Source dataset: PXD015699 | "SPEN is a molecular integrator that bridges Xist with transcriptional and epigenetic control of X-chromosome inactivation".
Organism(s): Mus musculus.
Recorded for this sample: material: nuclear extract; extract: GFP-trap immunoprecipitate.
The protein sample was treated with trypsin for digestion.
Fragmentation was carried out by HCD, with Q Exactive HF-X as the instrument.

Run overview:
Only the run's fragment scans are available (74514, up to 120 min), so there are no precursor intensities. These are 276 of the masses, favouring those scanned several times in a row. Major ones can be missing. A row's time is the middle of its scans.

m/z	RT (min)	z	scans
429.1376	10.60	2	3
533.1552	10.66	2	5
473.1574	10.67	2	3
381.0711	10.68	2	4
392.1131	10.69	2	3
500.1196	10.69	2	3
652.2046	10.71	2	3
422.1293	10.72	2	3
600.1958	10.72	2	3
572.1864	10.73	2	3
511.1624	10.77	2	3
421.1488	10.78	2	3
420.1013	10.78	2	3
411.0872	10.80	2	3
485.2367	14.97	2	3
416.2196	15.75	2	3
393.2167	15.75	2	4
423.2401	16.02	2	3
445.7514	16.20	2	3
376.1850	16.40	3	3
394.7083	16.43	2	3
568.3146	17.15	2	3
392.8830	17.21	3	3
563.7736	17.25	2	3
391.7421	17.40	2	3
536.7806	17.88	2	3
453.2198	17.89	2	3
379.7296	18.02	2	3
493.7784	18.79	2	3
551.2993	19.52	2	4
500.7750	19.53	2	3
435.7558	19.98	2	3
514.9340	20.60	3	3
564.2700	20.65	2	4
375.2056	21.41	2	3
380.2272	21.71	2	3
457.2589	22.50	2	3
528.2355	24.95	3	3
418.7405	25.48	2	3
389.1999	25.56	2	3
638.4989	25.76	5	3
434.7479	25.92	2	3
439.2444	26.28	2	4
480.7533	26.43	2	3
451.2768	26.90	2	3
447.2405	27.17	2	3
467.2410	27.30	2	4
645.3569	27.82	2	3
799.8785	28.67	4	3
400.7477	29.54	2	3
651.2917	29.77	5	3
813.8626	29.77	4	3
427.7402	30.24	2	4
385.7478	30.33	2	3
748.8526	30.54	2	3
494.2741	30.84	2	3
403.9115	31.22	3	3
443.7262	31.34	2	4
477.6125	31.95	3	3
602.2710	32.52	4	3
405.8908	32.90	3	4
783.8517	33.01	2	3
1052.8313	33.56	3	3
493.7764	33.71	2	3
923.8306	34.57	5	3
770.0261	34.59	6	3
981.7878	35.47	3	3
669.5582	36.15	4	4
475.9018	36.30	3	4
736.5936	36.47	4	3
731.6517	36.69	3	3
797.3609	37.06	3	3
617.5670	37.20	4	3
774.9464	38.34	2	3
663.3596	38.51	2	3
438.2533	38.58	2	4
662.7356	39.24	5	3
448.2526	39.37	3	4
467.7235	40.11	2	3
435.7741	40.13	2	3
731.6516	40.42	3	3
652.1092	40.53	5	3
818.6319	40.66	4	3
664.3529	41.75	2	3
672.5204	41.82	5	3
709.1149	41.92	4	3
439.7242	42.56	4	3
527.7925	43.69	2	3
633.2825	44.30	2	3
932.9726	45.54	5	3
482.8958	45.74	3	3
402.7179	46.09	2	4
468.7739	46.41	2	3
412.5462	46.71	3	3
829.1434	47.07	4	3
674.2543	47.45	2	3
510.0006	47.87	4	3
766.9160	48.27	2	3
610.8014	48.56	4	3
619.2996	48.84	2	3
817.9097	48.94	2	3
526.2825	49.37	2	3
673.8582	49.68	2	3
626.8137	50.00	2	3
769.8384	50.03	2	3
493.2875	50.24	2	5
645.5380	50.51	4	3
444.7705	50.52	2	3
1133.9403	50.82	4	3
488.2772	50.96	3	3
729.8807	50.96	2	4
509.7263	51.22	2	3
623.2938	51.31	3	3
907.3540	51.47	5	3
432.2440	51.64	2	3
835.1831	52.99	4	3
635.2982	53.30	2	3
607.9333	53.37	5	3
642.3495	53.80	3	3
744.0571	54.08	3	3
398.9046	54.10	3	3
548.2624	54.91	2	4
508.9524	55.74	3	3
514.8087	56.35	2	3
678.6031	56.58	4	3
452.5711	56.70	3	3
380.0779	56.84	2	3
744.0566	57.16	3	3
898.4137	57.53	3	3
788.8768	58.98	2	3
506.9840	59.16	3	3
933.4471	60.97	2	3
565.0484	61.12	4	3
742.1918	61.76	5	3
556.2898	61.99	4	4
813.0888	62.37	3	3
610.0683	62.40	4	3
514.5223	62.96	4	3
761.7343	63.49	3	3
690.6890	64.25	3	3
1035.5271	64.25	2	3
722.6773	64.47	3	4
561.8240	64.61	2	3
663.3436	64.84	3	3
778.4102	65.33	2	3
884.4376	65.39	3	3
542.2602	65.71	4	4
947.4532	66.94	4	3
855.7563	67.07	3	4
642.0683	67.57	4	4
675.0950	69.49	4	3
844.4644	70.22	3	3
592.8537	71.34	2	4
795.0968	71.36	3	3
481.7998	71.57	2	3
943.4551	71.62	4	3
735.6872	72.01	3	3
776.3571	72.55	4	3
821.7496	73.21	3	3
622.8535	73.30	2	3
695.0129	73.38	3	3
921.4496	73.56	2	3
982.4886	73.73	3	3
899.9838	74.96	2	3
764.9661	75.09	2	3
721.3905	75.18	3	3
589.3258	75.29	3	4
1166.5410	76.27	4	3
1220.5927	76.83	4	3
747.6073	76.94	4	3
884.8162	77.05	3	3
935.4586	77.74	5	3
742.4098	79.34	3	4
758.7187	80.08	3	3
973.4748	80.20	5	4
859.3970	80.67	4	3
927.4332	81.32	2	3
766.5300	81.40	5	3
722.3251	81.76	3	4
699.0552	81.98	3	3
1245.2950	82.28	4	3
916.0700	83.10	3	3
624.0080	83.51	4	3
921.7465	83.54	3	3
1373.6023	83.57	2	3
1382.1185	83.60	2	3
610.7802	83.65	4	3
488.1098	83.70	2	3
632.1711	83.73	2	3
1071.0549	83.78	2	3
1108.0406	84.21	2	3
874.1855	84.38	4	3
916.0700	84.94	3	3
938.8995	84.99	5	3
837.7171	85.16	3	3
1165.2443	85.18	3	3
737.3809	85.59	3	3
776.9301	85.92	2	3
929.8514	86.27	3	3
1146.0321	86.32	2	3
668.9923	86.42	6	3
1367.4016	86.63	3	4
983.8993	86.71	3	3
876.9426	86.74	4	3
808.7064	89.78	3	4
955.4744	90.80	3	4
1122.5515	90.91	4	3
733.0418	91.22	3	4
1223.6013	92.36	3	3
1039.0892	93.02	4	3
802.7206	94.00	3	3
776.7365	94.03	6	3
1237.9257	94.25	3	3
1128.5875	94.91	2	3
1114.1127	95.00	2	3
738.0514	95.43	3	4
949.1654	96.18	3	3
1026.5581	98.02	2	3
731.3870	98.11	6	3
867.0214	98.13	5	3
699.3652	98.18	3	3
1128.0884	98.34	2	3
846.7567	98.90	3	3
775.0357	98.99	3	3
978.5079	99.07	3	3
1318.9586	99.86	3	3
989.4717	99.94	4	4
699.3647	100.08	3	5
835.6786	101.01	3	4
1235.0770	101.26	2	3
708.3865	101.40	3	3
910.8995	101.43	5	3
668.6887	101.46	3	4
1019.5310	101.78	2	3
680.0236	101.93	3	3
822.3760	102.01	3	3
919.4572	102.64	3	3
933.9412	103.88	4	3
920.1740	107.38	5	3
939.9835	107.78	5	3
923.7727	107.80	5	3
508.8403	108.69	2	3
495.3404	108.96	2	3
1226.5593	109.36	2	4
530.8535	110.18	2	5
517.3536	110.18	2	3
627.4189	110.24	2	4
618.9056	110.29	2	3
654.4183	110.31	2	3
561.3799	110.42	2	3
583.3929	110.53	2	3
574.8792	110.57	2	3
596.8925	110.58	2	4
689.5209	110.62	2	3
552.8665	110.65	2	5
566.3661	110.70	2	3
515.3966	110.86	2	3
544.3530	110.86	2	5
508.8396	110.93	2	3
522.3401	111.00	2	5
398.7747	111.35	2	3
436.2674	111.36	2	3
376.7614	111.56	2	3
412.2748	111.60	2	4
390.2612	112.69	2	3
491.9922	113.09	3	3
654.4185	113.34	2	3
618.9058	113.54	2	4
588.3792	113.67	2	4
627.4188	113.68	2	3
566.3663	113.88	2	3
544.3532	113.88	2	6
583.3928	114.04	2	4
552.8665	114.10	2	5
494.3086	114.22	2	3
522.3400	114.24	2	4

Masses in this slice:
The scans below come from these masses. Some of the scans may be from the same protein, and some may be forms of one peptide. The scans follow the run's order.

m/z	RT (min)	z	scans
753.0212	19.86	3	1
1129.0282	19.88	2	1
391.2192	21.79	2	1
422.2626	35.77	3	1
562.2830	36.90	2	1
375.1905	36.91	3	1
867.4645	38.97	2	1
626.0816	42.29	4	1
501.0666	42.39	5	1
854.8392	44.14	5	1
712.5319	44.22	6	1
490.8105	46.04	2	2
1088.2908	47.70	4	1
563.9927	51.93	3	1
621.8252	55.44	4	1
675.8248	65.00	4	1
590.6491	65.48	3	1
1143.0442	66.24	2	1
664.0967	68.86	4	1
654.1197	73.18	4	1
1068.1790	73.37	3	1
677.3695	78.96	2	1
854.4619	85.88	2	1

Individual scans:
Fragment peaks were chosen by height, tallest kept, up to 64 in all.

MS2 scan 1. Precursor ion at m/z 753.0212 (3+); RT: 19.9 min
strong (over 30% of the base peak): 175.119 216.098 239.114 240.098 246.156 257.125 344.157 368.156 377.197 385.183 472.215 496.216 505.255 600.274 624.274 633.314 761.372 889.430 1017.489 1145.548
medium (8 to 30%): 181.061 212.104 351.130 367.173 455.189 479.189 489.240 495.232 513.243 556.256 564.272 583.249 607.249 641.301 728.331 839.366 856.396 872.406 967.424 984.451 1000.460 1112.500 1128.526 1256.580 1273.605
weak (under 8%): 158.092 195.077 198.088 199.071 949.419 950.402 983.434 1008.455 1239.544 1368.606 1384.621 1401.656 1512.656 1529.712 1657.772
Rank 1: SQQQQQQQQQQQQQQMAR
Conf.: confident
Runners-up: -
From: Nuclear receptor corepressor 2 (Ncor2, Q9WU42)
Fragment assignments: 257.125: internal QQ, 889.430: y7, 761.372: y6, 633.314: y5, 1017.489: y8, 216.098: b2, 385.183: internal QQQ, 505.255: y4, 246.156: y2, 377.197: y3, 1145.548: y9, 175.119: y1, 344.157: b3, 600.274: b5, 472.215: b4, 513.243: internal QQQQ, 728.331: b6, 1273.605: y10, 583.249: b5-NH3, 1000.460: y8-NH3, 872.406: y7-NH3, 1128.526: y9-NH3, 856.396: b7, 455.189: b4-NH3, 1256.580: y10-NH3, 984.451: b8, 839.366: b7-NH3, 967.424: b8-NH3, 1112.500: b9, 199.071: b2-NH3, 1401.656: y11, 198.088: b2-H2O, 158.092: y1-NH3, 1529.712: y12, 1657.772: y13

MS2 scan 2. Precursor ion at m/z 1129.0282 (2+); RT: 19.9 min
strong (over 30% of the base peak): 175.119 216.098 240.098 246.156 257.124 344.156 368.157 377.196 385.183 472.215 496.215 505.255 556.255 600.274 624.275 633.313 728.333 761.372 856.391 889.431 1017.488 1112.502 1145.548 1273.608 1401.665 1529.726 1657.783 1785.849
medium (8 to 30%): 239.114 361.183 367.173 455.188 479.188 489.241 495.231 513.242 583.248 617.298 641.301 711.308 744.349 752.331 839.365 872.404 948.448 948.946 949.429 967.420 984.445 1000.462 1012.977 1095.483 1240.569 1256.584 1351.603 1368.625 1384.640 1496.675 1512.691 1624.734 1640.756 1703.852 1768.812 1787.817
The same neutral mass as scan 1, at another charge and at about the same time. Recurring here: scan 1's y6, y7, y8, y9, y10, y11, y12 and y13.
Rank 1: SQQQQQQQQQQQQQQMAR
Conf.: confident
Runners-up: -
From: Nuclear receptor corepressor 2 (Ncor2, Q9WU42)
Fragment assignments: 889.431: y7, 1017.488: y8, 1145.548: y9, 633.313: y5, 1273.608: y10, 761.372: y6, 1401.665: y11, 377.196: y3, 505.255: y4, 1529.726: y12, 175.119: y1, 246.156: y2, 257.124: internal QQ, 1657.783: y13, 385.183: internal QQQ, 600.274: b5, 472.215: b4, 344.156: b3, 216.098: b2, 728.333: b6, 856.391: b7, 1785.849: y14, 1112.502: b9, 513.242: internal QQQQ, 711.308: b6-NH3, 984.445: b8, 583.248: b5-NH3, 1512.691: y12-NH3, 1384.640: y11-NH3, 839.365: b7-NH3, 1256.584: y10-NH3, 1640.756: y13-NH3, 1095.483: b9-NH3, 1000.462: y8-NH3, 967.420: b8-NH3, 1012.977: y16-NH3²⁺, 455.188: b4-NH3, 1240.569: b10, 872.404: y7-NH3, 1768.812: y14-NH3, 744.349: y6-NH3, 948.946: y15-NH3²⁺, 1368.625: b11, 1624.734: b13, 1496.675: b12, 1351.603: b11-NH3

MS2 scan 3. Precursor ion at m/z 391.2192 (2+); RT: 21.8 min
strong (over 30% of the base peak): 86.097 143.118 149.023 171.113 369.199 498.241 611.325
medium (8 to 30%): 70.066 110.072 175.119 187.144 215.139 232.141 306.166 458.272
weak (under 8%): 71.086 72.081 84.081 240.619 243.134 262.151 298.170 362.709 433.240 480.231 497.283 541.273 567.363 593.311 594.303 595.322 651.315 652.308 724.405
Rank 1: GLLEHGR
Conf.: confident
Runners-up: -
From: Nuclear receptor corepressor 2 (Ncor2, Q9WU42)
Fragment assignments: 143.118: a2, 86.097: imm L/I, 498.241: y4, 369.199: y3, 611.325: y5, 171.113: b2, 306.166: y5²⁺, 175.119: y1, 110.072: imm H, 232.141: y2, 215.139: internal LE-CO, 240.619: y4-H2O²⁺, 243.134: internal LE, 362.709: y6²⁺, 480.231: y4-H2O, 594.303: y5-NH3, 593.311: y5-H2O, 724.405: y6

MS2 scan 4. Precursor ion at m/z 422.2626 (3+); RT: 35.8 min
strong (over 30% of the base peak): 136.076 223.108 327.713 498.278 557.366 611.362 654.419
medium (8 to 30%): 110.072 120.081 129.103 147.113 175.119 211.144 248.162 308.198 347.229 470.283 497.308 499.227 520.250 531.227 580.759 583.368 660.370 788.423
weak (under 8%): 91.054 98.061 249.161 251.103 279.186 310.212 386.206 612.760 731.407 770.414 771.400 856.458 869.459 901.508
Rank 1: QRAAAIPPIVTK
Conf.: confident
Runners-up: -
From: Nuclear receptor corepressor 2 (Ncor2, Q9WU42)
Fragment assignments: 498.278: b5, 654.419: y6, 327.713: y6²⁺, 611.362: b6, 557.366: y5, 583.368: a6, 470.283: a5, 129.103: y1-H2O, 147.113: y1, 347.229: y3, 248.162: y2, 308.198: internal IPP, 310.212: internal PIV, 279.186: y5²⁺

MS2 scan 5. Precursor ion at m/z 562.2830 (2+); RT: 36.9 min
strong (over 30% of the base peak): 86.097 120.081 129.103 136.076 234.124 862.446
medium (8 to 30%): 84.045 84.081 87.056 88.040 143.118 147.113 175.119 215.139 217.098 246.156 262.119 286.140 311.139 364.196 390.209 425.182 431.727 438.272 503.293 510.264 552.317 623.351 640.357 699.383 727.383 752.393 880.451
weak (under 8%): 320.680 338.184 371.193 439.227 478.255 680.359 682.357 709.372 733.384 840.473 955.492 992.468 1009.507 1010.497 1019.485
Rank 1: NFYFNYKK
Conf.: confident
Runners-up: -
From: Nuclear receptor corepressor 2 (Ncor2, Q9WU42)
Fragment assignments: 234.124: a2, 136.076: imm Y, 120.081: imm F, 129.103: y1-H2O, 862.446: y6, 262.119: b2, 425.182: b3, 699.383: y5, 147.113: y1, 84.081: imm K-NH3, 87.056: a1, 431.727: y6²⁺, 311.139: internal FY, 552.317: y4, 438.272: y3, 1009.507: y7, 682.357: y5-NH3

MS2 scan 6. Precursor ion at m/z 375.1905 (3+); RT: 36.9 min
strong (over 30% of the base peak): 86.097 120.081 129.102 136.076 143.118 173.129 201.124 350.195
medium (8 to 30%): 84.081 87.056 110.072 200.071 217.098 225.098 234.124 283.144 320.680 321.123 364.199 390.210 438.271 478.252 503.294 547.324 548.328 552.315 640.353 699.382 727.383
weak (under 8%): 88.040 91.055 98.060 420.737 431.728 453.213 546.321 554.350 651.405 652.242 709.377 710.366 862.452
The same neutral mass as scan 5, at another charge and at about the same time. Recurring here: that scan's y3, y4, y5, y6 and y6²⁺.
Rank 1: NFYFNYKK
Conf.: confident
Runners-up: -
From: Nuclear receptor corepressor 2 (Ncor2, Q9WU42)
Fragment assignments: 120.081: imm F, 136.076: imm Y, 350.195: y5²⁺, 129.102: y1-H2O, 84.081: imm K-NH3, 552.315: y4, 234.124: a2, 87.056: a1, 438.271: y3, 699.382: y5, 431.728: y6²⁺, 862.452: y6

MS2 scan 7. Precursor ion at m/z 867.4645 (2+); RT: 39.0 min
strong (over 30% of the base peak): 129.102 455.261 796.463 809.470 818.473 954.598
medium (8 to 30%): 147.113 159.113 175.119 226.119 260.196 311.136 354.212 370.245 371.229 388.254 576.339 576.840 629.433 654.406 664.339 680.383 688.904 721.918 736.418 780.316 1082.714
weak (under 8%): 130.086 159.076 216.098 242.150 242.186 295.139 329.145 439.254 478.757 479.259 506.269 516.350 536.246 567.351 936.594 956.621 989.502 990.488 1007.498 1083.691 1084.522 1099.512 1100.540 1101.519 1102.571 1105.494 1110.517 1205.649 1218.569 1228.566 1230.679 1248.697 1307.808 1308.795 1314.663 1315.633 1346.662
Rank 1: ASTS(ph)PQKPLDLKQLK
Conf.: fairly confident
Runners-up: -
From: Nuclear receptor corepressor 2 (Ncor2, Q9WU42)
Fragment assignments: 818.473: p-H3PO4²⁺, 954.598: y8, 129.102: y1-H2O, 629.433: y5, 654.406: y11²⁺, 388.254: y3, 354.212: internal PQK, 370.245: y3-H2O, 260.196: y2, 226.119: internal PQ, 147.113: y1, 371.229: y3-NH3, 516.350: y4, 1307.808: y11, 1105.494: b10, 936.594: y8-H2O, 242.186: y2-H2O, 242.150: internal QL, 159.076: b2, 567.351: internal PLDLK, 329.145: b4-H3PO4, 130.086: y1-NH3, 1346.662: b12, 1218.569: b11, 1248.697: b12-H3PO4, 439.254: internal PLDL

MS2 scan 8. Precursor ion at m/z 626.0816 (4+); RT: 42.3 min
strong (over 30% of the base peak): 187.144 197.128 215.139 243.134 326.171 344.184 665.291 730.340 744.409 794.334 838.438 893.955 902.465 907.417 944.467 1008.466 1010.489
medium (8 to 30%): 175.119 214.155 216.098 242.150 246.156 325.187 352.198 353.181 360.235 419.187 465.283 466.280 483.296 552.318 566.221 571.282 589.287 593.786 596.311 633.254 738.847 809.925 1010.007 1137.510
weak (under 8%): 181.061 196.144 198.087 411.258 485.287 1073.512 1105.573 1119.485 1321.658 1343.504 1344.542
Rank 1: QLGAISQQGMSVQLRVPHSEHAK
Conf.: fairly confident
Runners-up: -
From: Nuclear receptor corepressor 2 (Ncor2, Q9WU42)
Fragment assignments: 838.438: y15²⁺, 744.409: y13²⁺, 902.465: y16²⁺, 893.955: y16-NH3²⁺, 353.181: b4-NH3, 214.155: a2, 809.925: y14²⁺, 465.283: b5-H2O, 242.150: b2, 352.198: b4-H2O, 1010.007: y18²⁺, 571.282: y5, 552.318: b6-H2O, 483.296: b5

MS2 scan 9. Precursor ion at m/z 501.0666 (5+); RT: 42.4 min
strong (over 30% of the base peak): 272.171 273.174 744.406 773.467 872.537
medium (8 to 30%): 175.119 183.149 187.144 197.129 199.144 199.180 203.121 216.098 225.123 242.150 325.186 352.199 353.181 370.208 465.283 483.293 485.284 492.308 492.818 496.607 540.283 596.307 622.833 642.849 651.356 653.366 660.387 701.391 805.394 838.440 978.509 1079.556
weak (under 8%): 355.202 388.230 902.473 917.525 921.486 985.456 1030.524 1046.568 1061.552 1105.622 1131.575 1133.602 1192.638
Same neutral mass as scan 8, at another charge and at about the same time. Shared peaks include that scan's b2, b5, y13²⁺, y15²⁺ and y16²⁺.
Rank 1: QLGAISQQGMSVQLRVPHSEHAK
Conf.: fairly confident
Runners-up: -
From: Nuclear receptor corepressor 2 (Ncor2, Q9WU42)
Fragment assignments: 744.406: y13²⁺, 651.356: y11²⁺, 370.208: b4, 352.199: b4-H2O, 540.283: y14³⁺, 242.150: b2, 483.293: b5, 353.181: b4-NH3, 805.394: y7, 642.849: y11-NH3²⁺, 465.283: b5-H2O, 225.123: b2-NH3, 838.440: y15²⁺, 496.607: y13³⁺, 902.473: y16²⁺

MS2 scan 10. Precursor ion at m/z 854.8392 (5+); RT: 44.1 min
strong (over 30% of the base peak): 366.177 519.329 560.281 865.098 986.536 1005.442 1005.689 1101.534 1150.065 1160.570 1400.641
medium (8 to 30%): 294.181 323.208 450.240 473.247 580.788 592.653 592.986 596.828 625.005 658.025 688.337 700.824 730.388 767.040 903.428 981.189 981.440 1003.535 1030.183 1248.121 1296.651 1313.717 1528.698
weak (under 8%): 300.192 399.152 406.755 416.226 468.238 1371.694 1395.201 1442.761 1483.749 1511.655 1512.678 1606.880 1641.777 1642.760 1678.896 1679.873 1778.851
Rank 1: VHEPPREDTVPPKPVPPVPPPTQHLQPEGDVSQQSGGSPR
Conf.: fairly confident
Runners-up: -
From: Nuclear receptor corepressor 2 (Ncor2, Q9WU42)
Fragment assignments: 1150.065: y22²⁺, 1160.570: b10, 1400.641: y14, 986.536: b18²⁺, 366.177: b3, 560.281: b5, 519.329: internal PPKPV, 1101.534: y21²⁺, 767.040: y22³⁺, 688.337: y7, 658.025: b18³⁺, 1296.651: y25²⁺, 903.428: y9, 700.824: y14²⁺, 592.986: b16³⁺+i, 473.247: y5, 580.788: b10²⁺, 323.208: internal PPK, 294.181: internal VPP, 625.005: b17³⁺, 592.653: b16³⁺, 1248.121: y24²⁺, 1528.698: y15, 1678.896: b15, 416.226: y4, 399.152: internal PEGD, 1641.777: y16, 1778.851: y17

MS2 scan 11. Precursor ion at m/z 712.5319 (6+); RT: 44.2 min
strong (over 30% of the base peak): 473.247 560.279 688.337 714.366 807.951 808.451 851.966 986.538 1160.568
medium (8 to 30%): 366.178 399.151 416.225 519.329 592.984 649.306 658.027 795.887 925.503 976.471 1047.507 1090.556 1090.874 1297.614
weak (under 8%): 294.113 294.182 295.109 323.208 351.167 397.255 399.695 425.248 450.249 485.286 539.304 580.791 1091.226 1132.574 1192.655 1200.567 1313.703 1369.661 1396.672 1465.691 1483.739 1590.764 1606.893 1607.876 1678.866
The same neutral mass as scan 10, at another charge and at about the same time. The peaks in common include scan 10's b5, b10, b10²⁺, b18²⁺, b18³⁺, y4, y5 and y7.
Rank 1: VHEPPREDTVPPKPVPPVPPPTQHLQPEGDVSQQSGGSPR
Conf.: tentative
Runners-up: -
From: Nuclear receptor corepressor 2 (Ncor2, Q9WU42), if the peptide is right
Fragment assignments: 560.279: b5, 473.247: y5, 986.538: b18²⁺, 1160.568: b10, 688.337: y7, 366.178: b3, 658.027: b18³⁺, 399.151: internal PEGD, 519.329: internal PPKPV, 416.225: y4, 580.791: b10²⁺, 294.182: internal VPP, 323.208: internal PPK, 1132.574: a10, 399.695: y8-H2O²⁺

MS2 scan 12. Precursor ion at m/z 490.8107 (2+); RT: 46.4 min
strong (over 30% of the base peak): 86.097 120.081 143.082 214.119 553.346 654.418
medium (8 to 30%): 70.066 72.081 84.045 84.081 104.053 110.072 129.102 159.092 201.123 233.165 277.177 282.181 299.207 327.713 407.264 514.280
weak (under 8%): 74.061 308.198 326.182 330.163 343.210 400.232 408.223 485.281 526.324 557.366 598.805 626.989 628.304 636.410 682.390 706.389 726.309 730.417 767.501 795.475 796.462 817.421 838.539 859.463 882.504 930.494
Compared with scan 4, this peptide measures about 284.16 Da lighter. The peaks in common include that scan's y5, y6 and y6²⁺. Shifted by that mass: scan 4's b5 to 214.119 (b3 here).
Rank 1: AAAIPPIVTK
Conf.: fairly confident
Runners-up: -
From: Nuclear receptor corepressor 2 (Ncor2, Q9WU42)
Fragment assignments: 86.097: imm L/I, 214.119: b3, 654.418: y6, 143.082: b2, 72.081: imm V, 70.066: imm P, 129.102: y1-H2O, 84.081: imm K-NH3, 282.181: internal AIP, 327.713: y6²⁺, 407.264: internal PPIV, 201.123: internal VT, 74.061: imm T, 557.366: y5, 308.198: internal IPP, 636.410: y6-H2O, 767.501: y7, 838.539: y8

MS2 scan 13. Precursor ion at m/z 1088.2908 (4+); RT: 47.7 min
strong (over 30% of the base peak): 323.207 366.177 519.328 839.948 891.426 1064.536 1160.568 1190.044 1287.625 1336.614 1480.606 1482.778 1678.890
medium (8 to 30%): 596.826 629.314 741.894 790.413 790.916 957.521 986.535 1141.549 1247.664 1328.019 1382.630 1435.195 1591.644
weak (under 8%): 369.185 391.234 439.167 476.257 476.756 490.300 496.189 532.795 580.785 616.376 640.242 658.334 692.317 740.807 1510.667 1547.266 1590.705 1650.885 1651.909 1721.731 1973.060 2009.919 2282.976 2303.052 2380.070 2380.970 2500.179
Relative to scan 10, this peptide measures about 79.97 Da heavier. Recurring here: that scan's b3, b10, b10²⁺, b15 and b18²⁺. Moved by the same mass, divided by the ion's charge: that scan's y4 to 496.189, y14 to 1480.606, y14²⁺ to 740.807, y16 to 1721.731, y22²⁺ to 1190.044.
Rank 1: VHEPPREDTVPPKPVPPVPPPTQHLQPEGDVSQQSGGS(ph)PR
Conf.: fairly confident
Runners-up: -
From: Nuclear receptor corepressor 2 (Ncor2, Q9WU42)
Fragment assignments: 1160.568: b10, 891.426: y25³⁺, 1336.614: y25²⁺, 839.948: b15²⁺, 1678.890: b15, 1480.606: y14, 323.207: internal PPK, 1482.778: b13, 1287.625: y25-H3PO4²⁺, 1190.044: y22²⁺, 519.328: internal PPKPV, 366.177: b3, 957.521: b26³⁺, 1382.630: y14-H3PO4, 986.535: b18²⁺, 741.894: b13²⁺, 1591.644: y15-NH3, 790.916: b14²⁺+i, 790.413: b14²⁺, 629.314: b11²⁺, 1650.885: a15, 740.807: y14²⁺, 580.785: b10²⁺, 1721.731: y16, 640.242: y6, 1547.266: y29²⁺, 490.300: internal PVPPV, 1510.667: y15-H3PO4, 658.334: internal PPPTQH, 391.234: internal PVPP, 496.189: y4, 439.167: y3

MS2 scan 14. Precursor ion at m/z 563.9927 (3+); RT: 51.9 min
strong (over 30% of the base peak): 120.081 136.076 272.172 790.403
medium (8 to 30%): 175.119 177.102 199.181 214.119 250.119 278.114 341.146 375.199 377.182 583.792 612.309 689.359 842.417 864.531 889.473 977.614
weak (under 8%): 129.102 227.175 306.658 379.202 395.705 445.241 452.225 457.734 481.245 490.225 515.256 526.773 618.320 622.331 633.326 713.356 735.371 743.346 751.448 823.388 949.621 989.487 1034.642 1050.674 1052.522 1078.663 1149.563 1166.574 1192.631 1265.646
Rank 1: LLSPRPSLLTPAGDPR
Conf.: confident
Runners-up: -
From: Nuclear receptor corepressor 2 (Ncor2, Q9WU42)
Fragment assignments: 272.172: y2, 175.119: y1, 612.309: y6, 341.146: internal PAGD, 199.181: a2, 864.531: b8, 977.614: b9, 227.175: b2, 1078.663: b10, 949.621: a9, 1050.674: a10, 713.356: y7, 306.658: y6²⁺, 751.448: b7, 515.256: y5
Probable co-eluting peptide: VAGHSLGYGFVNYVTAKDAER/4 at m/z 564.29, with 375.199: y3, 452.225: b5, 490.225: y4, 618.320: y5, 622.331: b7, 689.359: y6, 790.403: y7, 842.417: b9, 889.473: y8, 989.487: b10, 1166.574: y10, 1265.646: y11

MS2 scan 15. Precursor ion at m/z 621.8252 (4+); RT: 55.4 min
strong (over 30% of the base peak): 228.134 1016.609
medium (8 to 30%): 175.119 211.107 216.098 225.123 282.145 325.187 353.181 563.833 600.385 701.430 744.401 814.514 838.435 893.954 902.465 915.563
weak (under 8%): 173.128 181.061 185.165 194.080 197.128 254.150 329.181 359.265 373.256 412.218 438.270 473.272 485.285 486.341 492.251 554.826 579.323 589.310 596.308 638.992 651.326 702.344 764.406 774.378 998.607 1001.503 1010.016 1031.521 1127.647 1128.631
Compared with scan 9, this peptide measures about 17.02 Da lighter. Shared peaks include that scan's y13²⁺, y15²⁺ and y16²⁺. Moved by the same mass: scan 9's b2 to 225.123, b4 to 353.181.
Rank 1: (pyro)-QLGAISQQGMSVQLRVPHSEHAK
Conf.: fairly confident
Runners-up: -
From: Nuclear receptor corepressor 2 (Ncor2, Q9WU42)
Fragment assignments: 838.435: y15²⁺, 353.181: b4, 902.465: y16²⁺, 325.187: a4, 744.401: y13²⁺, 282.145: b3, 893.954: y16-NH3²⁺, 225.123: b2, 329.181: internal ISQ, 254.150: a3, 197.128: a2, 1010.016: y18²⁺, 1001.503: y18-NH3²⁺

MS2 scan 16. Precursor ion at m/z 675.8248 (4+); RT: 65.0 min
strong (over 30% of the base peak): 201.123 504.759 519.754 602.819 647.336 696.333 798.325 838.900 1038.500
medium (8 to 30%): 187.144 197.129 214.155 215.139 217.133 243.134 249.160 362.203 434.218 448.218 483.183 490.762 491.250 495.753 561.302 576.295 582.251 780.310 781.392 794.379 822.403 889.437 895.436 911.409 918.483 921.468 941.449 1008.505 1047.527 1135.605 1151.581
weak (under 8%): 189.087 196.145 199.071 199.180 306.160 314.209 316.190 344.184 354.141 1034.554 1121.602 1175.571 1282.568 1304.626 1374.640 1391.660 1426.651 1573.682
Rank 1: SEHEVSEIIDGLSEQENLEKQMR
Conf.: confident
Runners-up: -
From: Nuclear receptor corepressor 2 (Ncor2, Q9WU42)
Fragment assignments: 696.333: y11²⁺, 838.900: y14²⁺, 798.325: b7, 911.409: b8, 781.392: y13²⁺, 780.310: b7-H2O, 895.436: y15²⁺, 582.251: b5, 483.183: b4, 918.483: y7, 1047.527: y8, 434.218: y3, 1391.660: y11, 354.141: b3, 1304.626: y10, 306.160: y2, 189.087: a2, 199.071: b2-H2O, 1374.640: y11-NH3
Probable co-eluting peptide: TVLPFSQEFQR/2 at m/z 676.35, with 201.123: b2, 314.209: b3, 794.379: y6, 941.449: y7, 1038.500: y8, 1151.581: y9

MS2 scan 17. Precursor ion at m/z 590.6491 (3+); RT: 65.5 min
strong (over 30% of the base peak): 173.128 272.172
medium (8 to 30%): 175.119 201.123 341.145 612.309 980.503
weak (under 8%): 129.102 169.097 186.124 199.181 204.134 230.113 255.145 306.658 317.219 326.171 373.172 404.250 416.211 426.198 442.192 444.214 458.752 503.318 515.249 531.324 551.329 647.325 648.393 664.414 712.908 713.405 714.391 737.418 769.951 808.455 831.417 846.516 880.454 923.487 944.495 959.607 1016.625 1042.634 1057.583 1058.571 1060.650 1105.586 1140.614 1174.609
Compared with scan 14, this peptide measures about 79.97 Da heavier. Shared peaks include that scan's y1, y2, y5, y6 and y6²⁺. Shifted by that mass: scan 14's b7 to 831.417, b8 to 944.495, b9 to 1057.583.
Rank 1: LLS(ph)PRPSLLTPAGDPR
Conf.: fairly confident
Runners-up: LLSPRPS(ph)LLTPAGDPR [doubtful]
Same sequence; the site is what is uncertain.
From: Nuclear receptor corepressor 2 (Ncor2, Q9WU42)
Fragment assignments (top candidate): 272.172: y2, 173.128: internal SL-CO, 612.309: y6, 341.145: internal PAGD, 201.123: internal SL, 175.119: y1, 944.495: b8, 199.181: a2, 846.516: b8-H3PO4, 959.607: b9-H3PO4, 169.097: internal PA, 1060.650: b10-H3PO4, 1057.583: b9, 255.145: y2-NH3, 306.658: y6²⁺, 515.249: y5, 1140.614: b10-H2O, 664.414: internal PRPSLL, 831.417: b7, 647.325: b5, 444.214: y4, 551.329: internal PRPSL, 1105.586: y11-H2O, 416.211: b7²⁺

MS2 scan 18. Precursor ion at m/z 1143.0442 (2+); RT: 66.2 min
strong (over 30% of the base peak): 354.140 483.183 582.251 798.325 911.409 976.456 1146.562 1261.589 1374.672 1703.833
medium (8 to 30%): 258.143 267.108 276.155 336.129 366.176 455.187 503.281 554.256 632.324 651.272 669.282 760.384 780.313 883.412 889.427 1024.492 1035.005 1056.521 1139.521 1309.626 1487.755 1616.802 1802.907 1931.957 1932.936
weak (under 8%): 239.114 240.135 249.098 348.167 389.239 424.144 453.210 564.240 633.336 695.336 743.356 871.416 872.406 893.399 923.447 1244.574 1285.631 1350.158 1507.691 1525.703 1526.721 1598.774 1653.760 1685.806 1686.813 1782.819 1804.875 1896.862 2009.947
Compared with scan 16, this peptide measures about 415.20 Da lighter. Recurring here: scan 16's b3, b4, b5, b7 and b8. Shifted by that mass: scan 16's y7 to 503.281 (y4 here), y8 to 632.324 (y5 here), y10 to 889.427 (y7 here), y11 to 976.456 (y8 here).
Rank 1: SEHEVSEIIDGLSEQENLEK
Conf.: confident
Runners-up: -
From: Nuclear receptor corepressor 2 (Ncor2, Q9WU42)
Fragment assignments: 483.183: b4, 582.251: b5, 911.409: b8, 1146.562: y10, 1374.672: y12, 1703.833: y15, 354.140: b3, 1261.589: y11, 798.325: b7, 976.456: y8, 780.313: b7-H2O, 1024.492: b9, 1487.755: y13, 1139.521: b10, 669.282: b6, 1035.005: y18²⁺, 1802.907: y16, 267.108: internal EH, 503.281: y4, 336.129: b3-H2O, 760.384: y6, 1309.626: b12, 1616.802: y14, 554.256: a5, 632.324: y5, 455.187: a4, 651.272: b6-H2O, 889.427: y7, 1931.957: y17, 276.155: y2, 366.176: internal HEV, 258.143: y2-H2O, 883.412: a8, 389.239: y3, 893.399: b8-H2O, 564.240: b5-H2O, 743.356: y6-NH3, 348.167: internal HEV-H2O, 1686.813: y15-NH3, 872.406: y7-NH3, 871.416: y7-H2O, 249.098: internal EH-H2O, 1244.574: y11-NH3, 1507.691: b14-H2O, 1525.703: b14, 1653.760: b15, 453.210: internal HEVS, 239.114: internal EH-CO

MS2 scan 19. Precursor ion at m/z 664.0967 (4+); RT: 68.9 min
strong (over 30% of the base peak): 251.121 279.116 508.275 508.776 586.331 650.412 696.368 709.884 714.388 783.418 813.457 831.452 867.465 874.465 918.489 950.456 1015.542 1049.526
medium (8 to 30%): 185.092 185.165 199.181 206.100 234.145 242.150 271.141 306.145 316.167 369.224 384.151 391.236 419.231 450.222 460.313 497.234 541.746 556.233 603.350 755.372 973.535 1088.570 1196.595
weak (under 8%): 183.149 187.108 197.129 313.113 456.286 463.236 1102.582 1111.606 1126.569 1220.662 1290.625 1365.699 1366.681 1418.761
Rank 1: EAEKPAFFPAFPTEGPKLPTEPPR
Conf.: fairly confident
Runners-up: -
From: Nuclear receptor corepressor 2 (Ncor2, Q9WU42)
Fragment assignments: 709.884: y13²⁺, 696.368: y6, 867.465: y16²⁺, 783.418: y14²⁺, 369.224: y3, 755.372: b7-H2O, 1418.761: y13, 1220.662: y11
Probable co-eluting peptide: MFVGGLSWDTSK/2 at m/z 664.32, with 234.145: y2, 279.116: b2, 450.222: y4, 950.456: y9, 1049.526: y10, 1196.595: y11

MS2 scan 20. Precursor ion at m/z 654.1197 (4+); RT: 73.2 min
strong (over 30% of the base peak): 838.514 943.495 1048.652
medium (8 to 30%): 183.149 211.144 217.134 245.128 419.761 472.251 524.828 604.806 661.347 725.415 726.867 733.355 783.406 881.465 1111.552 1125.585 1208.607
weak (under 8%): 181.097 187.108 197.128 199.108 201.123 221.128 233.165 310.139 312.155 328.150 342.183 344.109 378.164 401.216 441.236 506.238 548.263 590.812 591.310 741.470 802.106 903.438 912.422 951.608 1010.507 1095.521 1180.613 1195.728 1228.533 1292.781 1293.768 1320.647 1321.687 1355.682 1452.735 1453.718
Rank 1: LPTEPPRWSSGLPFPIPPREVIK
Conf.: fairly confident
Runners-up: -
From: Nuclear receptor corepressor 2 (Ncor2, Q9WU42)
Fragment assignments: 838.514: y7, 1048.652: y9, 183.149: a2, 604.806: b11²⁺, 419.761: y7²⁺, 661.347: b12²⁺, 217.134: internal PF-CO, 1208.607: b11, 211.144: b2, 524.828: y9²⁺, 783.406: b14²⁺, 245.128: internal PF, 741.470: y6, 441.236: b4, 310.139: internal PTE-H2O, 1321.687: b12, 951.608: y8, 199.108: internal PT, 328.150: internal PTE, 1195.728: y10, 1292.781: y11, 181.097: internal PT-H2O, 1180.613: a11, 342.183: internal PFP

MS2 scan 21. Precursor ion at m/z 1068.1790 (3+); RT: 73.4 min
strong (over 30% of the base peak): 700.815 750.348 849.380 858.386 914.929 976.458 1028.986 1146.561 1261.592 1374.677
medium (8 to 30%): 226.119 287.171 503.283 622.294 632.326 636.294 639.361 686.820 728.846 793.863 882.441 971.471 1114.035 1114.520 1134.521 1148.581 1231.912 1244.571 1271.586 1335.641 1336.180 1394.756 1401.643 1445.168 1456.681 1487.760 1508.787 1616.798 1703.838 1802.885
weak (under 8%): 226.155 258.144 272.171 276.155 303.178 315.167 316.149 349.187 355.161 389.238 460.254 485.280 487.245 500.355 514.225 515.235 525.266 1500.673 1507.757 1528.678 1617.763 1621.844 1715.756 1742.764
Compared with scan 18, the neutral mass is about 917.44 Da heavier. Shared peaks include that scan's y8, y10, y11, y12, y13, y14, y15 and y16. Moved by the same mass: scan 18's b3 to 1271.586 (b13 here), b7 to 1715.756 (b17 here).
Rank 1: GSGLSMSAARSEHEVSEIIDGLSEQENLEK
Conf.: confident
Runners-up: -
From: Nuclear receptor corepressor 2 (Ncor2, Q9WU42)
Fragment assignments: 858.386: b17²⁺, 1261.592: y11, 1374.677: y12, 914.929: b18²⁺, 700.815: b14²⁺, 1146.561: y10, 750.348: b15²⁺, 849.380: b17-H2O²⁺, 976.458: y8, 1028.986: b20²⁺, 971.471: b19²⁺, 793.863: b16²⁺, 1487.760: y13, 1703.838: y15, 1134.521: b12, 636.294: b13²⁺, 1114.035: b22²⁺, 503.283: y4, 1271.586: b13, 632.326: y5, 287.171: a4, 1335.641: y24²⁺, 1616.798: y14, 1244.571: y11-NH3, 1802.885: y16, 622.294: y11-H2O²⁺, 276.155: y2, 258.144: y2-H2O, 515.235: b6-H2O, 1715.756: b17, 316.149: internal EVS, 389.238: y3, 315.167: b4

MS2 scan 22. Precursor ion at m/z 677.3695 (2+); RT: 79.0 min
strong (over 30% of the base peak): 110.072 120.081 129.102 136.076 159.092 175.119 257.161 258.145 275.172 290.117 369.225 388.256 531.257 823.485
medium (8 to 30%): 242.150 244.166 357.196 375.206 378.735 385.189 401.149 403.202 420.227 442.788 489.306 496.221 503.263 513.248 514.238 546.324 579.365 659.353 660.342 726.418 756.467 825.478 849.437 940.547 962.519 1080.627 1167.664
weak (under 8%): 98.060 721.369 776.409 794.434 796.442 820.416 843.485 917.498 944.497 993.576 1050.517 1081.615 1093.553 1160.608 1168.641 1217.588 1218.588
Rank 1: WSSGLPFPIPPR
Conf.: confident
Runners-up: -
From: Nuclear receptor corepressor 2 (Ncor2, Q9WU42)
Fragment assignments: 120.081: imm F, 823.485: y7, 159.092: imm W, 258.145: internal SGL, 369.225: y3, 175.119: y1, 531.257: b5, 579.365: y5, 513.248: b5-H2O, 1080.627: y10, 503.263: a5, 1167.664: y11, 726.418: y6, 993.576: y9

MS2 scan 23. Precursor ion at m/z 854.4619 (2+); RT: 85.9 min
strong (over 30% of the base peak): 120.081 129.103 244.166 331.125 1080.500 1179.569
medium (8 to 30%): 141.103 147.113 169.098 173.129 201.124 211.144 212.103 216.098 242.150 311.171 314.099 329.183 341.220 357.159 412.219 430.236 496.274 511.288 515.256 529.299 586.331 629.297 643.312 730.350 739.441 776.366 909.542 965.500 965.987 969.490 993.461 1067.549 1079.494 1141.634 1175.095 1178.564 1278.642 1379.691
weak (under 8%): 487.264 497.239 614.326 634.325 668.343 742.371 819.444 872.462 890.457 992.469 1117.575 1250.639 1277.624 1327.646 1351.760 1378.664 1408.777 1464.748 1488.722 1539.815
Rank 1: APMGPLTMGLPLAVDPK
Conf.: confident
Runners-up: -
From: Nuclear receptor corepressor 2 (Ncor2, Q9WU42)
Fragment assignments: 244.166: y2, 129.103: y1-H2O, 496.274: internal PLAVD, 147.113: y1, 169.098: b2, 739.441: y7, 141.103: a2, 511.288: y5-H2O, 969.490: b10, 909.542: y9, 357.159: b4, 1141.634: y11, 529.299: y5, 1408.777: y14, 1351.760: y13, 668.343: b7, 1464.748: b15, 1539.815: y15
Probable co-eluting peptide: SIQTVVSCLFNPENR/2 at m/z 853.93, with 201.124: b2, 329.183: b3, 515.256: y4, 629.297: y5, 776.366: y6, 1079.494: y9, 1178.564: y10, 1277.624: y11

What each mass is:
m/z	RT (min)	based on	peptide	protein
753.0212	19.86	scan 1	SQQQQQQQQQQQQQQMAR	Ncor2
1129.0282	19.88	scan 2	SQQQQQQQQQQQQQQMAR	Ncor2
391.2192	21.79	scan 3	GLLEHGR	Ncor2
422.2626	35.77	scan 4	QRAAAIPPIVTK	Ncor2
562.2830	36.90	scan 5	NFYFNYKK	Ncor2
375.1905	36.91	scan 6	NFYFNYKK	Ncor2
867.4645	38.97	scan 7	ASTS(ph)PQKPLDLKQLK	Ncor2
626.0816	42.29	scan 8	QLGAISQQGMSVQLRVPHSEHAK	Ncor2
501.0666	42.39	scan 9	QLGAISQQGMSVQLRVPHSEHAK	Ncor2
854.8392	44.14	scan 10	VHEPPREDTVPPKPVPPVPPPTQHLQPEGDVSQQSGGSPR	Ncor2
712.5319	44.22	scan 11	VHEPPREDTVPPKPVPPVPPPTQHLQPEGDVSQQSGGSPR (uncertain)	Ncor2, if the peptide is right
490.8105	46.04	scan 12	AAAIPPIVTK	Ncor2
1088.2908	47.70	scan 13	VHEPPREDTVPPKPVPPVPPPTQHLQPEGDVSQQSGGS(ph)PR	Ncor2
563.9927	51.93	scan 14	LLSPRPSLLTPAGDPR	Ncor2
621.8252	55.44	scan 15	(pyro)-QLGAISQQGMSVQLRVPHSEHAK	Ncor2
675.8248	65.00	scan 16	SEHEVSEIIDGLSEQENLEKQMR	Ncor2
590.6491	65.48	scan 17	LLS(ph)PRPSLLTPAGDPR (site uncertain)	Ncor2
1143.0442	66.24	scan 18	SEHEVSEIIDGLSEQENLEK	Ncor2
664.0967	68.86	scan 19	EAEKPAFFPAFPTEGPKLPTEPPR	Ncor2
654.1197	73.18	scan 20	LPTEPPRWSSGLPFPIPPREVIK	Ncor2
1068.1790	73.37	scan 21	GSGLSMSAARSEHEVSEIIDGLSEQENLEK	Ncor2
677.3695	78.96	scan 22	WSSGLPFPIPPR	Ncor2
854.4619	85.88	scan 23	APMGPLTMGLPLAVDPK	Ncor2

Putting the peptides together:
- Scans 1, 2, 3, 4, 5, 6, 7, 8, 9, 10, 12, 13, 14, 15, 16, 17, 18, 19, 20, 21, 22 and 23: 16 peptides of Nuclear receptor corepressor 2 (Ncor2, Q9WU42). These scans cover residues 358-390, 493-510, 622-628, 647-654, 936-1018, 1031-1070 and 1126-1165 of its 2472 residues. Scan 11 may belong here too.